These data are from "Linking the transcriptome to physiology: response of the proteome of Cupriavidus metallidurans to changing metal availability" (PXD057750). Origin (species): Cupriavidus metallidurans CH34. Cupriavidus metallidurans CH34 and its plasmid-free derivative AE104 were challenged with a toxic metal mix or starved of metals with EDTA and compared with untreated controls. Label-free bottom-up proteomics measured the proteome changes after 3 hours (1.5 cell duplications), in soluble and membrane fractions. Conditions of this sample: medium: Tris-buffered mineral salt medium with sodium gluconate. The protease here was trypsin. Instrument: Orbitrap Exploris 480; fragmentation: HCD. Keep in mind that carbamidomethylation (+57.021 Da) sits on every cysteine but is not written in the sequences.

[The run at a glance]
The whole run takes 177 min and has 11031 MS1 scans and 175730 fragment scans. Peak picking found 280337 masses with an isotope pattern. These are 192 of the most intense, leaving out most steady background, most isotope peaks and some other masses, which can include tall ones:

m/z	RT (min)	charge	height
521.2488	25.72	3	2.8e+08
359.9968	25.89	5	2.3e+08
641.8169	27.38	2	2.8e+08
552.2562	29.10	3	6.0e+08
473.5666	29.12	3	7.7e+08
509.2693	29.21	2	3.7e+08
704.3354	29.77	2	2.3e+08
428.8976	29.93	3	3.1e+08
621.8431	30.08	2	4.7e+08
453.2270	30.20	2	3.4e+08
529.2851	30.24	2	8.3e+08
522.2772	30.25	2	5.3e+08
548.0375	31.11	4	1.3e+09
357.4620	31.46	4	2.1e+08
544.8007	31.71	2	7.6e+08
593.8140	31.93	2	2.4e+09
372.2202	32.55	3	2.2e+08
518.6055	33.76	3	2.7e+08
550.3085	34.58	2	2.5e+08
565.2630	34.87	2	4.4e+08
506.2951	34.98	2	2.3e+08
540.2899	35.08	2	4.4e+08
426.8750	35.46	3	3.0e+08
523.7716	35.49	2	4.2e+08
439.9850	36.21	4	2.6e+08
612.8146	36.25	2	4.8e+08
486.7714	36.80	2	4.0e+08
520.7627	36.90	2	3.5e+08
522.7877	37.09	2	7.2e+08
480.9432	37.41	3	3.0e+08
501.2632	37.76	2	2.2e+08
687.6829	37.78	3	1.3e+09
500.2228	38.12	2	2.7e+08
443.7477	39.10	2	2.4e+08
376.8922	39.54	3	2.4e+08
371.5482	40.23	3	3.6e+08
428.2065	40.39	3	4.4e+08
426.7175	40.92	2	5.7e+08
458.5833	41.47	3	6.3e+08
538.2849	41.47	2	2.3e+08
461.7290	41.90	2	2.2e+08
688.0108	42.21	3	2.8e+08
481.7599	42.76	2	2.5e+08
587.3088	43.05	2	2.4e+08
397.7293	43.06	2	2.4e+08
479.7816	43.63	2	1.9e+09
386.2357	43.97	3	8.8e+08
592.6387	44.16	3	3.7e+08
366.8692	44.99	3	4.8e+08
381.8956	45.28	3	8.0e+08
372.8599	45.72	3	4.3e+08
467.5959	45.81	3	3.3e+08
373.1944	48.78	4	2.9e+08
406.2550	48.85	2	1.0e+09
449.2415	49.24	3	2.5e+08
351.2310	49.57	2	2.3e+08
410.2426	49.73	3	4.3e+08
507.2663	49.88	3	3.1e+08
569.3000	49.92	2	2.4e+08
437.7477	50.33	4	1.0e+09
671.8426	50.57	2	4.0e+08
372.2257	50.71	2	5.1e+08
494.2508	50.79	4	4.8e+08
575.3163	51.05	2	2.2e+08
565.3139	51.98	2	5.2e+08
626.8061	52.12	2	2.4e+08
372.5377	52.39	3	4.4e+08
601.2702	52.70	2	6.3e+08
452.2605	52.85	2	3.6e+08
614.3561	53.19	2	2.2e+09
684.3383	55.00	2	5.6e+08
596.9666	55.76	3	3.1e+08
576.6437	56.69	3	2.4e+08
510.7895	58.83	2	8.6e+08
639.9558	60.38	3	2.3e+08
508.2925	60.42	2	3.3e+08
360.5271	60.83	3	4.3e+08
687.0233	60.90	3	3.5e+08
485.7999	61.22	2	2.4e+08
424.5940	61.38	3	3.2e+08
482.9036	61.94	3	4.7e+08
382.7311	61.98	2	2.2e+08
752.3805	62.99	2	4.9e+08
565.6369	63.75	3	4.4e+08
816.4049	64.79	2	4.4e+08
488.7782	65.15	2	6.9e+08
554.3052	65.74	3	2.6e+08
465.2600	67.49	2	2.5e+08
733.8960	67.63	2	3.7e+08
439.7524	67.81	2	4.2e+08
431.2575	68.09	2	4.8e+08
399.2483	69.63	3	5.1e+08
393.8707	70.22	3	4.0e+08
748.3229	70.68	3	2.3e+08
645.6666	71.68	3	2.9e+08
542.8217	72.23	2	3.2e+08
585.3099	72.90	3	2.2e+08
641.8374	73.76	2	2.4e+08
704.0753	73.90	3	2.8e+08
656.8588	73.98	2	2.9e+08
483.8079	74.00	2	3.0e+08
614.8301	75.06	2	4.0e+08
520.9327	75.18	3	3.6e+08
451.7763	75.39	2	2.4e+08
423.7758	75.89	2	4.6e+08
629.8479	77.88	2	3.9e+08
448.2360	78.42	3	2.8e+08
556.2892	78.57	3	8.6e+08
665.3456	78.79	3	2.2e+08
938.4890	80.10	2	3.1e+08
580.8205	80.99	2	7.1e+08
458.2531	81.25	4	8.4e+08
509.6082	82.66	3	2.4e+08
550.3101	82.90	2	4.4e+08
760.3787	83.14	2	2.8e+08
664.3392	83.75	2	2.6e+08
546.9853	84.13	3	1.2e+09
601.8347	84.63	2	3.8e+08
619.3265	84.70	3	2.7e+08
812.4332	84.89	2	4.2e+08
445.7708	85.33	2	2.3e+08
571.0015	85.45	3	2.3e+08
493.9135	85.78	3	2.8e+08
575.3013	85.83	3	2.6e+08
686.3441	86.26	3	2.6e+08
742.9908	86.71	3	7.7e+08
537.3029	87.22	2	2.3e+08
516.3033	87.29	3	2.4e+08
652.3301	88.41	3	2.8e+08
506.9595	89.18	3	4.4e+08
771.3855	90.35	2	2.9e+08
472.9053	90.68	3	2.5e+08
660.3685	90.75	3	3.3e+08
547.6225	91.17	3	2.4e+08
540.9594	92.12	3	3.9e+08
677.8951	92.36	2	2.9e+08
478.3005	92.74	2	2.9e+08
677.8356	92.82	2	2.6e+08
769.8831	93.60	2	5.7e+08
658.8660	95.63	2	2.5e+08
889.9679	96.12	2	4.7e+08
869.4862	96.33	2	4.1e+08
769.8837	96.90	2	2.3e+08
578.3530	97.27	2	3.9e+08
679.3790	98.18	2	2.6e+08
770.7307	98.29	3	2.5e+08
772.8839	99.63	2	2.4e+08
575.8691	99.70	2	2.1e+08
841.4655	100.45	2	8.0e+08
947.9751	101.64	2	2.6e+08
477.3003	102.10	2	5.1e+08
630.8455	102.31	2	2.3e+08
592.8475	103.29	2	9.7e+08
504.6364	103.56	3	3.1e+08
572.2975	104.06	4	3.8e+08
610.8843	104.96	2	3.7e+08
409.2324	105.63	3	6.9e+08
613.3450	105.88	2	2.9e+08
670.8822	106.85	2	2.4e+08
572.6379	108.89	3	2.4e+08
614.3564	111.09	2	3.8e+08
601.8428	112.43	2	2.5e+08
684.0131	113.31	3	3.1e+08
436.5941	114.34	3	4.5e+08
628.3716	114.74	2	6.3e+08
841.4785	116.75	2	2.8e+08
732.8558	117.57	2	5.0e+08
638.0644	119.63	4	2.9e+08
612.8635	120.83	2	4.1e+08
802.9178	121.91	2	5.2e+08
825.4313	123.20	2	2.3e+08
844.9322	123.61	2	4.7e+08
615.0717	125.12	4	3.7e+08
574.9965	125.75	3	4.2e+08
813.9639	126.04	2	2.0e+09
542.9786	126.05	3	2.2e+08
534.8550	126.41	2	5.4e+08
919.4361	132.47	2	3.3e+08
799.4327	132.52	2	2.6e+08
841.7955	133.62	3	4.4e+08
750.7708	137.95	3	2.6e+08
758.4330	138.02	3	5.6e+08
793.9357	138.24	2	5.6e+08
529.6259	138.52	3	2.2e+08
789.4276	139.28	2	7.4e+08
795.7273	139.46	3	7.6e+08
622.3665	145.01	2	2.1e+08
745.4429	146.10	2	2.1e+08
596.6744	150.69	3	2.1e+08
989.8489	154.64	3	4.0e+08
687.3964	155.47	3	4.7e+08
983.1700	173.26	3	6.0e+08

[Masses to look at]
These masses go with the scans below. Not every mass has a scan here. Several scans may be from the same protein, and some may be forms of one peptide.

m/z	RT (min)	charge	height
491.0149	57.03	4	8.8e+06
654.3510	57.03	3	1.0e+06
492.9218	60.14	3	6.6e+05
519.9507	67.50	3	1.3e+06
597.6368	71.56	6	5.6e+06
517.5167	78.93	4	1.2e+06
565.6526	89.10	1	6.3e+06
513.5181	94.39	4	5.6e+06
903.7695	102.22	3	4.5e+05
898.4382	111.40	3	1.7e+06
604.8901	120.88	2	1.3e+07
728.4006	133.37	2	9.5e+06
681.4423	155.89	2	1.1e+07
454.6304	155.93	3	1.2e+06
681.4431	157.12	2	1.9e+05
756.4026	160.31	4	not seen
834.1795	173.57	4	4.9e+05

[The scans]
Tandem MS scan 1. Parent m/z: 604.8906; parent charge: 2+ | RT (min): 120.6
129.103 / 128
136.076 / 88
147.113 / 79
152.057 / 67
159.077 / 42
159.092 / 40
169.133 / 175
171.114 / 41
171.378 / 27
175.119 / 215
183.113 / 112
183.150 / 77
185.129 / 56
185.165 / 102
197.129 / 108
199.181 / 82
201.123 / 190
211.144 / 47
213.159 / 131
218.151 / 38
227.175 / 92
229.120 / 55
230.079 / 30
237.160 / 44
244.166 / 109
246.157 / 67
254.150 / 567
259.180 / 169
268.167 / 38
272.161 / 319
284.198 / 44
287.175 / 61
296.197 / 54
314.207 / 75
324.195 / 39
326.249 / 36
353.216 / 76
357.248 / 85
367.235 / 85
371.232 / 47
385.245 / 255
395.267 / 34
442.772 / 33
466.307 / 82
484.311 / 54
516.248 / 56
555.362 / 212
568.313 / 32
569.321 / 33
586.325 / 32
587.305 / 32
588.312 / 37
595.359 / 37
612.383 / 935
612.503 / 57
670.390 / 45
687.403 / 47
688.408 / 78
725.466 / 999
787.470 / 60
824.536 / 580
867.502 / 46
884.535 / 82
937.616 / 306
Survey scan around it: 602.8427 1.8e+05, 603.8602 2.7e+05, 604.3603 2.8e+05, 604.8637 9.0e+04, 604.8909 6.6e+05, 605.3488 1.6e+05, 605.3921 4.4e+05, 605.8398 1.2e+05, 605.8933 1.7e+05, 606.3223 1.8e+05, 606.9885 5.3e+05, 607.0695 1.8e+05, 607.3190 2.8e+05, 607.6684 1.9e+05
Marked peaks: {"175.119": "y1 +R", "246.157": "y2 +A", "555.362": "y5 +PLV", "612.383": "y6 +G", "725.466": "y7 +L", "824.536": "y8 +V", "937.616": "y9 +L", "159.077": "b2 +AS", "272.161": "b3 +I", "385.245": "b4 +L", "484.311": "b5 +V", "595.359": "y6-NH3", "254.150": "b3-H2O", "367.235": "b4-H2O", "466.307": "b5-H2O", "244.166": "a3", "357.248": "a4", "171.114": "int(LG)", "183.113": "int(SI-H2O)", "183.150": "int(PL-CO)", "185.165": "int(LV-CO)", "199.181": "int(IL-CO)", "201.123": "int(SI)", "211.144": "int(PL)", "213.159": "int(LV)", "227.175": "int(IL)", "268.167": "int(LGP)", "284.198": "int(LVA)", "296.197": "int(SIL-H2O)", "314.207": "int(SIL)"}
Interpretation: ASILVLGPLVAR 0.99
Source protein: UDP-N-acetylglucosamine 1-carboxyvinyltransferase (murA, Q1LIA4)

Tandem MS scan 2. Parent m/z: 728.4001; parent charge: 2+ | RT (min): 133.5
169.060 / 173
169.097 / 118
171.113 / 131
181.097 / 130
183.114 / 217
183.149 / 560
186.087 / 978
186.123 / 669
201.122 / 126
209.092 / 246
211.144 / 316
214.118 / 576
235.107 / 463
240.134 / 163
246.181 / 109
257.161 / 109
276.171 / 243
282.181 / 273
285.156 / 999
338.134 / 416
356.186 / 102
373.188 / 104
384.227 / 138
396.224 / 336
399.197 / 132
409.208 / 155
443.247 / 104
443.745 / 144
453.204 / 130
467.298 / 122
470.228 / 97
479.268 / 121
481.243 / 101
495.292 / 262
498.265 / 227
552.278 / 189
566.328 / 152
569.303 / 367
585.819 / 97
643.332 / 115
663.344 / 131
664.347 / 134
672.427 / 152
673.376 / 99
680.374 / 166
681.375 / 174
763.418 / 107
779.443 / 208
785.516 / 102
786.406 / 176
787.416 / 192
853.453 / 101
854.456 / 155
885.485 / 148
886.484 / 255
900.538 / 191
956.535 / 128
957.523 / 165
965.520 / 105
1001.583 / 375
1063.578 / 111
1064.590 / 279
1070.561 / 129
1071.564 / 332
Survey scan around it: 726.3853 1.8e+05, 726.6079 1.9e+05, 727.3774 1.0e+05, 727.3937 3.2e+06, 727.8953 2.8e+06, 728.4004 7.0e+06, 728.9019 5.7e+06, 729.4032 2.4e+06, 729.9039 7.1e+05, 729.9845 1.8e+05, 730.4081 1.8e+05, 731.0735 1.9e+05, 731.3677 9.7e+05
Marked peaks: {"246.181": "y2 +VK", "672.427": "y6", "785.516": "y7 +L", "900.538": "y8 +D", "1001.583": "y9 +T", "209.092": "b2-H2O", "338.134": "b3-H2O"}
Interpretation: EPEVTDLAELLVK 0.90
Source protein: UDP-N-acetylglucosamine 1-carboxyvinyltransferase (murA, Q1LIA4)

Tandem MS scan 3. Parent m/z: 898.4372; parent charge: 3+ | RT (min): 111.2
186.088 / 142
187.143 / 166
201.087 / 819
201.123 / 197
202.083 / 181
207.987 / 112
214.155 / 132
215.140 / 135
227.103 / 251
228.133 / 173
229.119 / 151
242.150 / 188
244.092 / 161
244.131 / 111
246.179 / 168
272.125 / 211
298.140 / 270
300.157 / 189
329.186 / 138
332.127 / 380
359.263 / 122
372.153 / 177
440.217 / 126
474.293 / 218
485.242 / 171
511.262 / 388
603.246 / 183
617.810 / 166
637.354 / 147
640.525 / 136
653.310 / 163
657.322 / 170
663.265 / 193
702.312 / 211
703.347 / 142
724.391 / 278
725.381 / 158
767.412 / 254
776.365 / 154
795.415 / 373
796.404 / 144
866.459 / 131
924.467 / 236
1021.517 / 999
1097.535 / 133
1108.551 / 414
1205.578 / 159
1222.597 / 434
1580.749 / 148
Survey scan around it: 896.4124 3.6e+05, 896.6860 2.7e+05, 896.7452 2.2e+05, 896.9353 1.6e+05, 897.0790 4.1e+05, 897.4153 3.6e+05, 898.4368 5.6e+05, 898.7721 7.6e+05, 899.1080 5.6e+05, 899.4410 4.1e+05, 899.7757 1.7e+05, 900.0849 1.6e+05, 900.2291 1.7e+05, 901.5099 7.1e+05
Marked peaks: {"246.179": "y2 +VK", "359.263": "y3 +L", "474.293": "y4 +D", "637.354": "y5 +Y", "724.391": "y6 +S", "795.415": "y7 +A", "924.467": "y8 +E", "1021.517": "y9 +P", "511.262": "y9^2", "1108.551": "y10 +S", "1222.597": "y11 +N", "201.087": "b2 +AE", "332.127": "b3 +M", "603.246": "b6 +VDG", "702.312": "b7 +V", "1205.578": "y11-NH3", "1097.535": "b11-H2O", "186.088": "int(QG)", "187.143": "int(TL-CO)", "201.123": "int(DI-CO)", "202.083": "int(NS)", "214.155": "int(LQ-CO)", "215.140": "int(TL)", "227.103": "int(PE)", "228.133": "int(IN)", "229.119": "int(DI)", "242.150": "int(LQ)", "244.092": "int(GAD)", "272.125": "int(VDG)", "298.140": "int(PEA)", "300.157": "int(ADI)", "372.153": "int(QGAD)", "663.265": "int(PEASYD)"}
Interpretation: AEMVDGVATLQGADINSPEASYDLVK 0.99
Source protein: UDP-N-acetylglucosamine 1-carboxyvinyltransferase (murA, Q1LIA4)

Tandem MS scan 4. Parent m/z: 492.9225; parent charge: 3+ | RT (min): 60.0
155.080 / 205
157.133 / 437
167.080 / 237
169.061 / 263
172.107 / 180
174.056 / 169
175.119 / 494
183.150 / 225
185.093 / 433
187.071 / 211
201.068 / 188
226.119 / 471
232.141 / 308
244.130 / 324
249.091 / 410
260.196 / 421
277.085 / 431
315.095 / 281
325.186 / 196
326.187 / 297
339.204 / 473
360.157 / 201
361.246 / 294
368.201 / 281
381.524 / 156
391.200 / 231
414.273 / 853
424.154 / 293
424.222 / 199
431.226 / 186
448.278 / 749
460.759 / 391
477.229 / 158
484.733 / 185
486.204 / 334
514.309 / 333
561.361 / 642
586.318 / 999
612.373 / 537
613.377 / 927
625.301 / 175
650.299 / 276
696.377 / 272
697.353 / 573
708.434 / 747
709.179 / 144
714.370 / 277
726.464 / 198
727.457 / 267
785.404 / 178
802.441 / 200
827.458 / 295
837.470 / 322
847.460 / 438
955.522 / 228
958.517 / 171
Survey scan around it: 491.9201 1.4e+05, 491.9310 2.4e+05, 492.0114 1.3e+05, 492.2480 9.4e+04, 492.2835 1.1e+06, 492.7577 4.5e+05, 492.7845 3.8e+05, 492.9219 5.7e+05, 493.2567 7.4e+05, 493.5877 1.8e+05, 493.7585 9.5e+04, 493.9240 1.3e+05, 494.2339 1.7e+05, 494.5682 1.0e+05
Marked peaks: {"260.196": "y2 +LK", "414.273": "y4 +GP", "586.318": "y6 +GN[Deamidated]", "714.370": "y7 +Q", "827.458": "y8 +I", "955.522": "y9 +Q", "368.201": "y10^3 +F", "650.299": "b5", "697.353": "y7-NH3"}
Interpretation: MDKFQIQGN[Deamidated]GPLK 0.98
Source protein: UDP-N-acetylglucosamine 1-carboxyvinyltransferase (murA, Q1LIA4)

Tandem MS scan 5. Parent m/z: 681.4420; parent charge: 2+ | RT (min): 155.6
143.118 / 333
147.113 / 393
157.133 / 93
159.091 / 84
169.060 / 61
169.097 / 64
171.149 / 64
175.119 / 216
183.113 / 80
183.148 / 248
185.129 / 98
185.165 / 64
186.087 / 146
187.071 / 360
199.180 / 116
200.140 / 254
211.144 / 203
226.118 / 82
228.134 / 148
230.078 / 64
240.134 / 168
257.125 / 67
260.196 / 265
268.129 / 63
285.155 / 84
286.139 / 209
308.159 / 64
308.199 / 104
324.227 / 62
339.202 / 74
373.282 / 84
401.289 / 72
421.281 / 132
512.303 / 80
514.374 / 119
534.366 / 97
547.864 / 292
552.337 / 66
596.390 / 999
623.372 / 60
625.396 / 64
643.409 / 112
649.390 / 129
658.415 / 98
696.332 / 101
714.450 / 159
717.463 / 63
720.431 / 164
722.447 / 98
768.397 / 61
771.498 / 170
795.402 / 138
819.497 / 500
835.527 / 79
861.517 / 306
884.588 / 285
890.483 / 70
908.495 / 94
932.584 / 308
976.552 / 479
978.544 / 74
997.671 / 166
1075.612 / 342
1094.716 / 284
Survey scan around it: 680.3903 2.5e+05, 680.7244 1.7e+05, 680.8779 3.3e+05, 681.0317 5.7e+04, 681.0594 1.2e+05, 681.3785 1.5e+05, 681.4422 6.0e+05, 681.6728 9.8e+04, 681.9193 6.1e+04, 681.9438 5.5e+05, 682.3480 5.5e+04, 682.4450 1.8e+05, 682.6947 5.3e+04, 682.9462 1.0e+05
Marked peaks: {"147.113": "y1 +K", "260.196": "y2 +I", "373.282": "y3 +L", "658.415": "y6 +DAV", "771.498": "y7 +L", "884.588": "y8 +I", "997.671": "y9 +L", "1094.716": "y10 +P", "547.864": "y10^2", "596.390": "y11^2 +P", "819.497": "b8", "143.118": "a2", "286.139": "int(DAV)", "308.199": "int(IPP)", "324.227": "int(PLI)", "421.281": "int(IPPL)", "534.366": "int(PPLIL)", "552.337": "int(PLILD)", "649.390": "int(PPLILD)"}
Interpretation: GIPPLILDAVLIK 0.99
Source protein: UDP-N-acetylglucosamine 1-carboxyvinyltransferase (murA, Q1LIA4)

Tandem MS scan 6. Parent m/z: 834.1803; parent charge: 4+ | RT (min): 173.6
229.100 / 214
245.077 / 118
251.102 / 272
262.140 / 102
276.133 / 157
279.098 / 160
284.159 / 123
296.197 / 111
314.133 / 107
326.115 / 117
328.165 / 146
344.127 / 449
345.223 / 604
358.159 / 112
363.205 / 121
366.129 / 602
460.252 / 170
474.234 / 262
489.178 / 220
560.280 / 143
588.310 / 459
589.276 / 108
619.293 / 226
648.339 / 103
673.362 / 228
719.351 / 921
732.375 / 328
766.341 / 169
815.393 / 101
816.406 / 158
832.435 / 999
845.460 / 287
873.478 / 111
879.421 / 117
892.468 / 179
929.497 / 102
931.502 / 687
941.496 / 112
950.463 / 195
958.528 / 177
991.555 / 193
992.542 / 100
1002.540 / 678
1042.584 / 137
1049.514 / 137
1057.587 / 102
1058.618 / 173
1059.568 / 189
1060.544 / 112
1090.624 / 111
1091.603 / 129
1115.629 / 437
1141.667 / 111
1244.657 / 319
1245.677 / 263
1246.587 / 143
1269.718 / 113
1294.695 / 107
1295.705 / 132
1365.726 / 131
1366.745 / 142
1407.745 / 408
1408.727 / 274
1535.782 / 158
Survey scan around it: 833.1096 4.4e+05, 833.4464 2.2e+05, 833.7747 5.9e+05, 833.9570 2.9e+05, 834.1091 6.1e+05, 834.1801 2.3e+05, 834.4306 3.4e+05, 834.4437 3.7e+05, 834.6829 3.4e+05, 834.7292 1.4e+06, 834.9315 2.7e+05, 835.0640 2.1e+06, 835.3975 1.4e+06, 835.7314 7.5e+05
Marked peaks: {"560.280": "y5", "673.362": "y6 +L", "873.478": "y8 +TV", "1002.540": "y9 +E"}
Interpretation: VVTDMITVTGTENLLMAATLAEGETVLENAAR 0.60; alternatively none of these 0.40
Source protein: UDP-N-acetylglucosamine 1-carboxyvinyltransferase (murA, Q1LIA4), if the peptide is right

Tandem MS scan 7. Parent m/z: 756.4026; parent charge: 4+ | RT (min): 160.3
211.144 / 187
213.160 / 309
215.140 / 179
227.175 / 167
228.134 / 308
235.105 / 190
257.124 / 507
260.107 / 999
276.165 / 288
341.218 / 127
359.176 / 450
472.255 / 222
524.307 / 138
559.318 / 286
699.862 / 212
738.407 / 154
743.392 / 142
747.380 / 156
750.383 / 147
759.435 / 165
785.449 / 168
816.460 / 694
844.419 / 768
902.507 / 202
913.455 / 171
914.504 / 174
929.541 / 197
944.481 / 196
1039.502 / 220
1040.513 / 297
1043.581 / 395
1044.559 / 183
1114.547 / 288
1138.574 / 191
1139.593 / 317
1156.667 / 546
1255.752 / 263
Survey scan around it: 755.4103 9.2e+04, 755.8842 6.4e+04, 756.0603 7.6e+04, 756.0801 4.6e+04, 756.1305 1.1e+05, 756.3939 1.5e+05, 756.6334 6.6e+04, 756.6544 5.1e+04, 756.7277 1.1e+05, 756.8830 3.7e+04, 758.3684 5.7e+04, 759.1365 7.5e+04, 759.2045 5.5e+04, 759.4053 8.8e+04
Marked peaks: {"276.165": "y2 +TR", "844.419": "y7", "472.255": "y8^2 +V", "1114.547": "y10 +GN", "257.124": "b3 +NAA", "1039.502": "y9-H2O", "1040.513": "y9-NH3"}
Interpretation: NAALPILCAGLLTADTVTIGNVPDLQDTR 0.60; alternatively none of these 0.40
Source protein: UDP-N-acetylglucosamine 1-carboxyvinyltransferase (murA, Q1LIA4), if the peptide is right

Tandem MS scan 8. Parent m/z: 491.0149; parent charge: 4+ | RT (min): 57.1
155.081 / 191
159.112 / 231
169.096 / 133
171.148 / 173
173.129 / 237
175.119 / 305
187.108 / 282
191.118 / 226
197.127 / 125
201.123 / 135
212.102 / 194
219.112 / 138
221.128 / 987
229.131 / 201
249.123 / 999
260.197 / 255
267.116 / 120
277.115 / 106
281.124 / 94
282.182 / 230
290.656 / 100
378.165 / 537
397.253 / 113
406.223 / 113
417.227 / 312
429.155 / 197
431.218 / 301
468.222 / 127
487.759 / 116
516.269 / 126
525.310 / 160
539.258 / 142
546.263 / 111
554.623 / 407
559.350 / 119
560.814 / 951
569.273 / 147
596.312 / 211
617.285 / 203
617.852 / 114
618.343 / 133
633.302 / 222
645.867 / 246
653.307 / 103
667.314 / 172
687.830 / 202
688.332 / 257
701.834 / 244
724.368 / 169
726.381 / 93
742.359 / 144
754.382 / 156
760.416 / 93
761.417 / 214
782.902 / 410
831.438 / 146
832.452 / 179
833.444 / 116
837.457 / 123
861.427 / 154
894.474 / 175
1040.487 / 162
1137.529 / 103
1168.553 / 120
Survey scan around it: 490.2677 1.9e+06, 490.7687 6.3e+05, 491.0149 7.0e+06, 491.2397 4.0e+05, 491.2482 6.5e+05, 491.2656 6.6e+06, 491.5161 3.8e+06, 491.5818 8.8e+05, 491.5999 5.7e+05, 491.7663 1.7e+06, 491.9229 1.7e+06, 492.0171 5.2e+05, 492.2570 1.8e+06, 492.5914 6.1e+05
Marked peaks: {"260.197": "y2 +IK", "397.253": "y3 +H", "525.310": "y4 +Q", "560.814": "y10^2", "645.867": "y12^2 +GI", "754.382": "y14^2 +GC", "831.438": "y16^2 +PG", "554.623": "y16^3", "187.108": "b2 +VS", "782.902": "b16^2", "169.096": "b2-H2O", "282.182": "b3-H2O", "653.307": "b7-H2O", "159.112": "a2", "212.102": "int(PGG)", "429.155": "int(PGGCG)"}
Interpretation: VSLPGGCGIGARPVDQHIK 0.90
Source protein: UDP-N-acetylglucosamine 1-carboxyvinyltransferase (murA, Q1LIA4)

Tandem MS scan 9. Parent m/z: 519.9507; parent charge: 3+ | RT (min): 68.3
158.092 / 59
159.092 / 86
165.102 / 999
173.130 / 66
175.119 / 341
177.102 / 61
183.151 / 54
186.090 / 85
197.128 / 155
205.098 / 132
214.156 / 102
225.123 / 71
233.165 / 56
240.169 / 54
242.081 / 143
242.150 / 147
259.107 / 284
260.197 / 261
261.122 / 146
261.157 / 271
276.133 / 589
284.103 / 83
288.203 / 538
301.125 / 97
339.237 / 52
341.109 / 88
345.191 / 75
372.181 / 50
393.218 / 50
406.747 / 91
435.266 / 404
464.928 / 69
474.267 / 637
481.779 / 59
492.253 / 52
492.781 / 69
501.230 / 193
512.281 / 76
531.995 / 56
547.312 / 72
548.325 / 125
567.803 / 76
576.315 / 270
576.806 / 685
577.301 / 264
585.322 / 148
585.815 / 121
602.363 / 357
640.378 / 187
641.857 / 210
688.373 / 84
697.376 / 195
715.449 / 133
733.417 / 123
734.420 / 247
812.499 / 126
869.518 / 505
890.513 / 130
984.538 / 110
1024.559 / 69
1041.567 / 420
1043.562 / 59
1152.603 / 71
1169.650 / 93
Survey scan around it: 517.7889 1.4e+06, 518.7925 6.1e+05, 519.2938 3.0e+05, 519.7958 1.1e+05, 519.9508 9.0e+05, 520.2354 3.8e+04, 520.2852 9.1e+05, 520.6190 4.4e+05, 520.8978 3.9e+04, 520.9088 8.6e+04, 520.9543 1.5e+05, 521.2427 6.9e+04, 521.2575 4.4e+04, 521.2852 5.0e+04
Marked peaks: {"175.119": "y1 +R", "288.203": "y2 +I", "474.267": "y4 +GE", "602.363": "y5 +K", "715.449": "y6 +L", "812.499": "y7 +P", "406.747": "y7^2", "869.518": "y8 +G", "435.266": "y8^2", "984.538": "y9 +N[Deamidated]", "492.781": "y9^2", "1041.567": "y10 +G", "1169.650": "y11 +Q", "585.322": "y11^2", "641.857": "y12^2 +I", "276.133": "b2 +FQ", "158.092": "y1-NH3", "1024.559": "y10-NH3", "512.281": "y10-H2O^2", "1152.603": "y11-NH3", "576.315": "y11-H2O^2", "576.806": "y11-NH3^2", "697.376": "y13-NH3^2", "259.107": "b2-NH3", "214.156": "int(QI-CO)", "242.150": "int(QI)", "339.237": "int(PLK)"}
Interpretation: FQIQGN[Deamidated]GPLKGEIR 0.99
Source protein: UDP-N-acetylglucosamine 1-carboxyvinyltransferase (murA, Q1LIA4)

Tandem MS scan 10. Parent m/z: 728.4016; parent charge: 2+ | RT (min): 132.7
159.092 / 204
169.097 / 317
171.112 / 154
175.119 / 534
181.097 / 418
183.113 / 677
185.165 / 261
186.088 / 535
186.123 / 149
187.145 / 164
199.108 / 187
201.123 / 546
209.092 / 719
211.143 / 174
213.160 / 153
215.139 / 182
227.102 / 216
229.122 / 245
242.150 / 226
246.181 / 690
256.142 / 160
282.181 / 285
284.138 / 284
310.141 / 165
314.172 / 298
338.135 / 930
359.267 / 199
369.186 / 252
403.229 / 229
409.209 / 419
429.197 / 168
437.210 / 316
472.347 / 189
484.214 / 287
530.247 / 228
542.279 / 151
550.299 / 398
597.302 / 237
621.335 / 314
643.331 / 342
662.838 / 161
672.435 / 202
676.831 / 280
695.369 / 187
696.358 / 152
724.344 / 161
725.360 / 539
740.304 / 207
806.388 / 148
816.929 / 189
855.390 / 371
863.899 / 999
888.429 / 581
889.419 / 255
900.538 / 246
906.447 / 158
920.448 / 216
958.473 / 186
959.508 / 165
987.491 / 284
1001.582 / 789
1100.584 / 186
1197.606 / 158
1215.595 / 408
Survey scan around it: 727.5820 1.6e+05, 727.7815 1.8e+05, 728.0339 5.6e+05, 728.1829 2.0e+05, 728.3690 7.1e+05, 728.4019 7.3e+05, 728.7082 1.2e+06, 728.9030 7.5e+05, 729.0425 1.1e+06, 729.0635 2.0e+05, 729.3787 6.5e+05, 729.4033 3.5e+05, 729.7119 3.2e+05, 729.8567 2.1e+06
Same precursor as scan 2. Recurring here: scan 2's y2, y6, y8 and y9.
Marked peaks: {"246.181": "y2 +VK", "359.267": "y3 +L", "472.347": "y4 +L", "672.435": "y6 +AE", "900.538": "y8 +DL", "1001.582": "y9 +T", "227.102": "b2 +EP", "209.092": "b2-H2O", "338.135": "b3-H2O", "437.210": "b4-H2O", "199.108": "a2", "314.172": "int(LAE)", "429.197": "int(DLAE)"}
Interpretation: EPEVTDLAELLVK 0.99
Source protein: UDP-N-acetylglucosamine 1-carboxyvinyltransferase (murA, Q1LIA4)
Another precursor seems to contribute: RPDDLQYVLDHMQDLVVK (3+, m/z 728.71): b3 369.186, b4 484.214, b5 597.302, b6 725.360, b8 987.491, b10 1215.595

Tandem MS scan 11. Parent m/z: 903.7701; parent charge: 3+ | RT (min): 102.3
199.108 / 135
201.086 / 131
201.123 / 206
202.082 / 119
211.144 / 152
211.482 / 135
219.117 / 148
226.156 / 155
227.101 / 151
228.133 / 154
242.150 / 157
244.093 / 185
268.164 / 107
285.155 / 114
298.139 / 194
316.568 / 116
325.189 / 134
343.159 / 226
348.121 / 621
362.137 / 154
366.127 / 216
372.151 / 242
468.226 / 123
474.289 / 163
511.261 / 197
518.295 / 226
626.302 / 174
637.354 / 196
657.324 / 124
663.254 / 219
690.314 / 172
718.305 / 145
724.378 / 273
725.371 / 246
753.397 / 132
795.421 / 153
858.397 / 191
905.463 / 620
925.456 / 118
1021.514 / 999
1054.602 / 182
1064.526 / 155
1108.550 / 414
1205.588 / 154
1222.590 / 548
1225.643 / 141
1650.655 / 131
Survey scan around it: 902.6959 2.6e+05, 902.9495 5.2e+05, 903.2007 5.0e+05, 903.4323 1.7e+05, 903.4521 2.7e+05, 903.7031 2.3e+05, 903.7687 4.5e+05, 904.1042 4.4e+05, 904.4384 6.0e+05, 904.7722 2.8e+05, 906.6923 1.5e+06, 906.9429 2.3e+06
Relative to scan 3, the neutral mass is about 16.00 Da heavier. The peaks in common include scan 3's y4, y5, y6, y7, y9, y9^2, y10 and y11. Moved by the same mass: scan 3's b3 to 348.121, b7 to 718.305.
Marked peaks: {"474.289": "y4", "637.354": "y5 +Y", "724.378": "y6 +S", "795.421": "y7 +A", "1021.514": "y9 +PE", "511.261": "y9^2", "1108.550": "y10 +S", "1222.590": "y11 +N", "201.086": "b2 +AE", "348.121": "b3 +M[Oxidation]", "718.305": "b7", "690.314": "a7", "228.133": "int(GVA)", "244.093": "int(GAD)", "298.139": "int(PEA)", "343.159": "int(DIN)", "362.137": "int(M[Oxidation]VD)", "366.127": "int(SYD)", "372.151": "int(QGAD)", "663.254": "int(PEASYD)"}
Interpretation: AEM[Oxidation]VDGVATLQGADINSPEASYDLVK 0.90
Source protein: UDP-N-acetylglucosamine 1-carboxyvinyltransferase (murA, Q1LIA4)

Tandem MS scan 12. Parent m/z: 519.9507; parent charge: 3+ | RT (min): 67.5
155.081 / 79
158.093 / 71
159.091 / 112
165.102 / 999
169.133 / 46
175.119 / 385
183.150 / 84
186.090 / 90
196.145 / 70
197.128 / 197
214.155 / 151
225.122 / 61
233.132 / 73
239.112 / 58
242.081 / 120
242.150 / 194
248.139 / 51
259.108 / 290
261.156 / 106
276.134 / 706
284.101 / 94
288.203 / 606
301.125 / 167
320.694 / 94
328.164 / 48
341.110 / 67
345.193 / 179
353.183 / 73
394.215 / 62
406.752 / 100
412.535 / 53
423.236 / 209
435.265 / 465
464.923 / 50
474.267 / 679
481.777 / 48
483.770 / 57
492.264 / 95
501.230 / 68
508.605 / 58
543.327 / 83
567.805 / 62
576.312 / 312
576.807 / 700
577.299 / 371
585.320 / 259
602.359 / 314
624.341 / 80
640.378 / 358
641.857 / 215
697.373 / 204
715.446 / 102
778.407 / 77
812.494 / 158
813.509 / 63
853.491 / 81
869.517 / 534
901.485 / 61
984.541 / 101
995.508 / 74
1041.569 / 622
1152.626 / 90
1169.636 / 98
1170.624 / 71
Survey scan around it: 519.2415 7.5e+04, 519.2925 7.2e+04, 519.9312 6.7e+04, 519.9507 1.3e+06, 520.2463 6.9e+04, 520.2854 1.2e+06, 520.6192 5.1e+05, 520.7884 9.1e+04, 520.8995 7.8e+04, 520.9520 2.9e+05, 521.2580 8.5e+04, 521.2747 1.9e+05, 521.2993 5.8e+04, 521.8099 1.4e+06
Same precursor as scan 9. Recurring here: that scan's y7^2, y8, y8^2, y9, y10, y11, y11^2 and y12^2.
Marked peaks: {"175.119": "y1 +R", "288.203": "y2 +I", "474.267": "y4 +GE", "602.359": "y5 +K", "715.446": "y6 +L", "812.494": "y7 +P", "406.752": "y7^2", "869.517": "y8 +G", "435.265": "y8^2", "984.541": "y9 +N[Deamidated]", "1041.569": "y10 +G", "1169.636": "y11 +Q", "585.320": "y11^2", "641.857": "y12^2 +I", "276.134": "b2 +FQ", "158.093": "y1-NH3", "483.770": "y9-H2O^2", "576.312": "y11-H2O^2", "576.807": "y11-NH3^2", "697.373": "y13-NH3^2", "259.108": "b2-NH3", "248.139": "a2", "155.081": "int(GP)", "214.155": "int(QI-CO)", "242.150": "int(QI)"}
Interpretation: FQIQGN[Deamidated]GPLKGEIR 0.99
Source protein: UDP-N-acetylglucosamine 1-carboxyvinyltransferase (murA, Q1LIA4)

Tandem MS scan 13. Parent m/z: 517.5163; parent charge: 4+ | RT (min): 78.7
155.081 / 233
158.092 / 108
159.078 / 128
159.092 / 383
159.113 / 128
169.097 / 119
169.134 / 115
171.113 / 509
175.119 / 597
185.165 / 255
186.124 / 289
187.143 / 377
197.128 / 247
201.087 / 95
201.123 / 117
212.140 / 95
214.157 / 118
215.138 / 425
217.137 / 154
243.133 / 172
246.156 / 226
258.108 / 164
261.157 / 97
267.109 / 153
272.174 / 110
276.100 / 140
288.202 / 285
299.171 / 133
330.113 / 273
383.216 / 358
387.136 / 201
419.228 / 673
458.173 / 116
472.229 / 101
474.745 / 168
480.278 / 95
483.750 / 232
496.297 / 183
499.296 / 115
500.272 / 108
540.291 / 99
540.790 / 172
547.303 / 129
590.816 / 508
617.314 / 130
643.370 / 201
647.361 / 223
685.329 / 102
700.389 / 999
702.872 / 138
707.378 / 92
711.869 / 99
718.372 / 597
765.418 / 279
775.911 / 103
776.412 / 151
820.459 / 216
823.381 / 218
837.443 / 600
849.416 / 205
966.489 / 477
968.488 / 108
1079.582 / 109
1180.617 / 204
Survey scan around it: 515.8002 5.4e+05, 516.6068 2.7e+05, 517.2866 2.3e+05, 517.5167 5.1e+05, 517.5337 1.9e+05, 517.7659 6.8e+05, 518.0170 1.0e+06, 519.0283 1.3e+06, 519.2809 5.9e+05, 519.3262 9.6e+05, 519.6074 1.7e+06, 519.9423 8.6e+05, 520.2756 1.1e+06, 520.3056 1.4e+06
Marked peaks: {"175.119": "y1 +R", "246.156": "y2 +A", "383.216": "y3 +H", "496.297": "y4 +I", "643.370": "y5 +F", "700.389": "y6 +G", "837.443": "y7 +H", "419.228": "y7^2", "966.489": "y8 +E", "483.750": "y8^2", "1079.582": "y9 +I", "540.291": "y9^2", "1180.617": "y10 +T", "590.816": "y10^2", "647.361": "y11^2 +I", "711.869": "y12^2 +E", "775.911": "y14^2 +GA", "849.416": "y15^2 +M[Oxidation]", "171.113": "b2 +GL", "299.171": "b3 +Q", "158.092": "y1-NH3", "474.745": "y8-H2O^2", "702.872": "y12-H2O^2", "187.143": "int(IT-CO)", "197.128": "int(IT-H2O)", "201.087": "int(AE)", "215.138": "int(IT)", "243.133": "int(EI)", "258.108": "int(GAE)", "261.157": "int(FI)", "267.109": "int(EH)", "276.100": "int(AM[Oxidation]G)", "776.412": "y14^2 M+1"}
Interpretation: GLQAM[Oxidation]GAEITIEHGFIHAR 0.99
Source protein: UDP-N-acetylglucosamine 1-carboxyvinyltransferase (murA, Q1LIA4)

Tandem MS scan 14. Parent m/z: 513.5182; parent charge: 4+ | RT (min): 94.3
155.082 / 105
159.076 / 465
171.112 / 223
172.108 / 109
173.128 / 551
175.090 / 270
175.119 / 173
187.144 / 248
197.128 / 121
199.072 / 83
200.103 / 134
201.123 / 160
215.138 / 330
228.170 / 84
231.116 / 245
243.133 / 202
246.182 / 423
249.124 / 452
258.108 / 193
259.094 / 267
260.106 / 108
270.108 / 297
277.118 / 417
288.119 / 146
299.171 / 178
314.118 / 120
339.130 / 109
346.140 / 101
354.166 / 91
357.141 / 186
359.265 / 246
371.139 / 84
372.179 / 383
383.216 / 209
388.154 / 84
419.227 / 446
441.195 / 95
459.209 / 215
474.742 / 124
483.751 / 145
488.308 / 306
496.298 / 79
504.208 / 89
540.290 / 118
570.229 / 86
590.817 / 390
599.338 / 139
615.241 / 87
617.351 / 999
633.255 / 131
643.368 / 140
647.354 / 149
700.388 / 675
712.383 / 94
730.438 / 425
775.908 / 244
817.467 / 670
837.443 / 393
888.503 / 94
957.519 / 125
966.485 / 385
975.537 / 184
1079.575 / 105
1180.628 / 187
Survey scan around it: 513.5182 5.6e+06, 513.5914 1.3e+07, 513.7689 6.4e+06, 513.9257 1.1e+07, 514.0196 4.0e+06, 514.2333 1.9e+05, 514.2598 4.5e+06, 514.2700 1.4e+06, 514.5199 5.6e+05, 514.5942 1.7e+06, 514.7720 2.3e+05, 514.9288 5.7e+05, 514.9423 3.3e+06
Compared with scan 13, the neutral mass is about 15.99 Da lighter. Shared peaks include that scan's y8, y8^2, y9, y9^2, y10, y10^2, y11^2 and y14^2.
Marked peaks: {"175.119": "y1 +R", "383.216": "y3 +HA", "496.298": "y4 +I", "643.368": "y5 +F", "700.388": "y6 +G", "837.443": "y7 +H", "419.227": "y7^2", "966.485": "y8 +E", "483.751": "y8^2", "1079.575": "y9 +I", "540.290": "y9^2", "1180.628": "y10 +T", "590.817": "y10^2", "647.354": "y11^2 +I", "775.908": "y14^2 +GAE", "171.112": "b2 +GL", "299.171": "b3 +Q", "474.742": "y8-H2O^2", "258.108": "int(GAE)", "260.106": "int(AMG)"}
Interpretation: GLQAMGAEITIEHGFIHAR 0.99
Source protein: UDP-N-acetylglucosamine 1-carboxyvinyltransferase (murA, Q1LIA4)

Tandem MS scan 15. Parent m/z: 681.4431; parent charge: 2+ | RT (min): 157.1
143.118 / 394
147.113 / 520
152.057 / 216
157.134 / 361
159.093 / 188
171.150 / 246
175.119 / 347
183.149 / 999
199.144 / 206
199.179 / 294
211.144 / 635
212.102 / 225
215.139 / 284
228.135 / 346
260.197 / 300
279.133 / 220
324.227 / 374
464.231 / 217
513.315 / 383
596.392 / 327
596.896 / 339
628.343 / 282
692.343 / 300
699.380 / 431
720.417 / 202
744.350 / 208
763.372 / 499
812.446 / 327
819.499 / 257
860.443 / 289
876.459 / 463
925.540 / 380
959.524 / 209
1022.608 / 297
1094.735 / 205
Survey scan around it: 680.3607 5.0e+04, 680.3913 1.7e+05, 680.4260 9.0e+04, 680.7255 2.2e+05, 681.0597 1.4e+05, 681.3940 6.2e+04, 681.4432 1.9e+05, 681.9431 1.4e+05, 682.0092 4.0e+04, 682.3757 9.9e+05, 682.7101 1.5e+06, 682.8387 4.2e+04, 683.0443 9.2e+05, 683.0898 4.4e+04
Same precursor as scan 5, but 2 min later. The peaks in common include that scan's b8, y1, y2, y10 and y11^2.
Marked peaks: {"147.113": "y1 +K", "260.197": "y2 +I", "1094.735": "y10", "596.392": "y11^2 +P", "819.499": "b8", "143.118": "a2", "596.896": "y11^2 M+1"}
Interpretation: GIPPLILDAVLIK 0.65; alternatively none of these 0.35
Source protein: UDP-N-acetylglucosamine 1-carboxyvinyltransferase (murA, Q1LIA4), if the peptide is right

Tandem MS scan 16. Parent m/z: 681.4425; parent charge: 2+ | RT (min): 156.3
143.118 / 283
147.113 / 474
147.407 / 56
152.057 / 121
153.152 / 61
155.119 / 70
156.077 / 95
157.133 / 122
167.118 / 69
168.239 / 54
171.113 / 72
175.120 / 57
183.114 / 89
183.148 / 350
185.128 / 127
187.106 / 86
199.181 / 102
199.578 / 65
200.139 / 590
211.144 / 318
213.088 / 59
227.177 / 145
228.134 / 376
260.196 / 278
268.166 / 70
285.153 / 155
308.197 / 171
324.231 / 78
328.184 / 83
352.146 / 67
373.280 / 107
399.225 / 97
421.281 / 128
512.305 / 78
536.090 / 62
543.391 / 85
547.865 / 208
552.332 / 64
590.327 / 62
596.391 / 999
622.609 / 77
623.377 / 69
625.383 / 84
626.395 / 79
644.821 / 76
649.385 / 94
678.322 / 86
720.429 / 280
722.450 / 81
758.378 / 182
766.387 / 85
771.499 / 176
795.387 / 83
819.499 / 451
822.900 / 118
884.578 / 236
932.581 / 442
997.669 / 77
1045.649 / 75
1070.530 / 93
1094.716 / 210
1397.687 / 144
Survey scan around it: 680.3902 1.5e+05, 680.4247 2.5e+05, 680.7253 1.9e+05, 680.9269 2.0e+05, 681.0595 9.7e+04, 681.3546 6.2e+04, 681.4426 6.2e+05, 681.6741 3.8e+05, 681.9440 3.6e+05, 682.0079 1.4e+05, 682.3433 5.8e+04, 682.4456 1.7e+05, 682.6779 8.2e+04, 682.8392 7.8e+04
The same precursor as scan 5. Shared peaks include scan 5's y2, y3, y7, y8, y9, y10, y10^2 and y11^2.
Marked peaks: {"147.113": "y1 +K", "260.196": "y2 +I", "373.280": "y3 +L", "543.391": "y5 +AV", "771.499": "y7 +LD", "884.578": "y8 +I", "997.669": "y9 +L", "1094.716": "y10 +P", "547.865": "y10^2", "596.391": "y11^2 +P", "171.113": "b2 +GI", "268.166": "b3 +P", "819.499": "b8", "143.118": "a2", "308.197": "int(IPP)", "324.231": "int(PLI)", "399.225": "int(LDAV)", "421.281": "int(IPPL)", "623.377": "int(PLILDA)"}
Interpretation: GIPPLILDAVLIK 0.98
Source protein: UDP-N-acetylglucosamine 1-carboxyvinyltransferase (murA, Q1LIA4)

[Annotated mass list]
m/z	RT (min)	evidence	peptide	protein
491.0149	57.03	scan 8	VSLPGGCGIGARPVDQHIK	murA
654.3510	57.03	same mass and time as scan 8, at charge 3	VSLPGGCGIGARPVDQHIK	murA
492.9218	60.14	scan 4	MDKFQIQGN[Deamidated]GPLK	murA
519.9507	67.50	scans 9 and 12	FQIQGN[Deamidated]GPLKGEIR	murA
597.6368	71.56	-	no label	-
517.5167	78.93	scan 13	GLQAM[Oxidation]GAEITIEHGFIHAR	murA
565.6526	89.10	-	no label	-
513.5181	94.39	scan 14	GLQAMGAEITIEHGFIHAR	murA
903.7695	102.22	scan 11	AEM[Oxidation]VDGVATLQGADINSPEASYDLVK	murA
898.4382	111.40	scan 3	AEMVDGVATLQGADINSPEASYDLVK	murA
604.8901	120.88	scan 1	ASILVLGPLVAR	murA
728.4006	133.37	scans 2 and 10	EPEVTDLAELLVK	murA
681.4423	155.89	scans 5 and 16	GIPPLILDAVLIK	murA
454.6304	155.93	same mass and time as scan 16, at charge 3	GIPPLILDAVLIK	murA
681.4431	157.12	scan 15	GIPPLILDAVLIK (uncertain)	murA, if the peptide is right
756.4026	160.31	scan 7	NAALPILCAGLLTADTVTIGNVPDLQDTR (uncertain)	murA, if the peptide is right
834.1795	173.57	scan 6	VVTDMITVTGTENLLMAATLAEGETVLENAAR (uncertain)	murA, if the peptide is right

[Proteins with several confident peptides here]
- Scans 1, 2, 3, 4, 5, 8, 9, 10, 11, 12, 13, 14 and 16: 8 peptides of UDP-N-acetylglucosamine 1-carboxyvinyltransferase (murA, Q1LIA4). These scans cover residues 1-17, 64-89, 93-104, 110-147, 188-200 and 253-265 of its 416 residues. Scans 6, 7 and 15 may belong here too.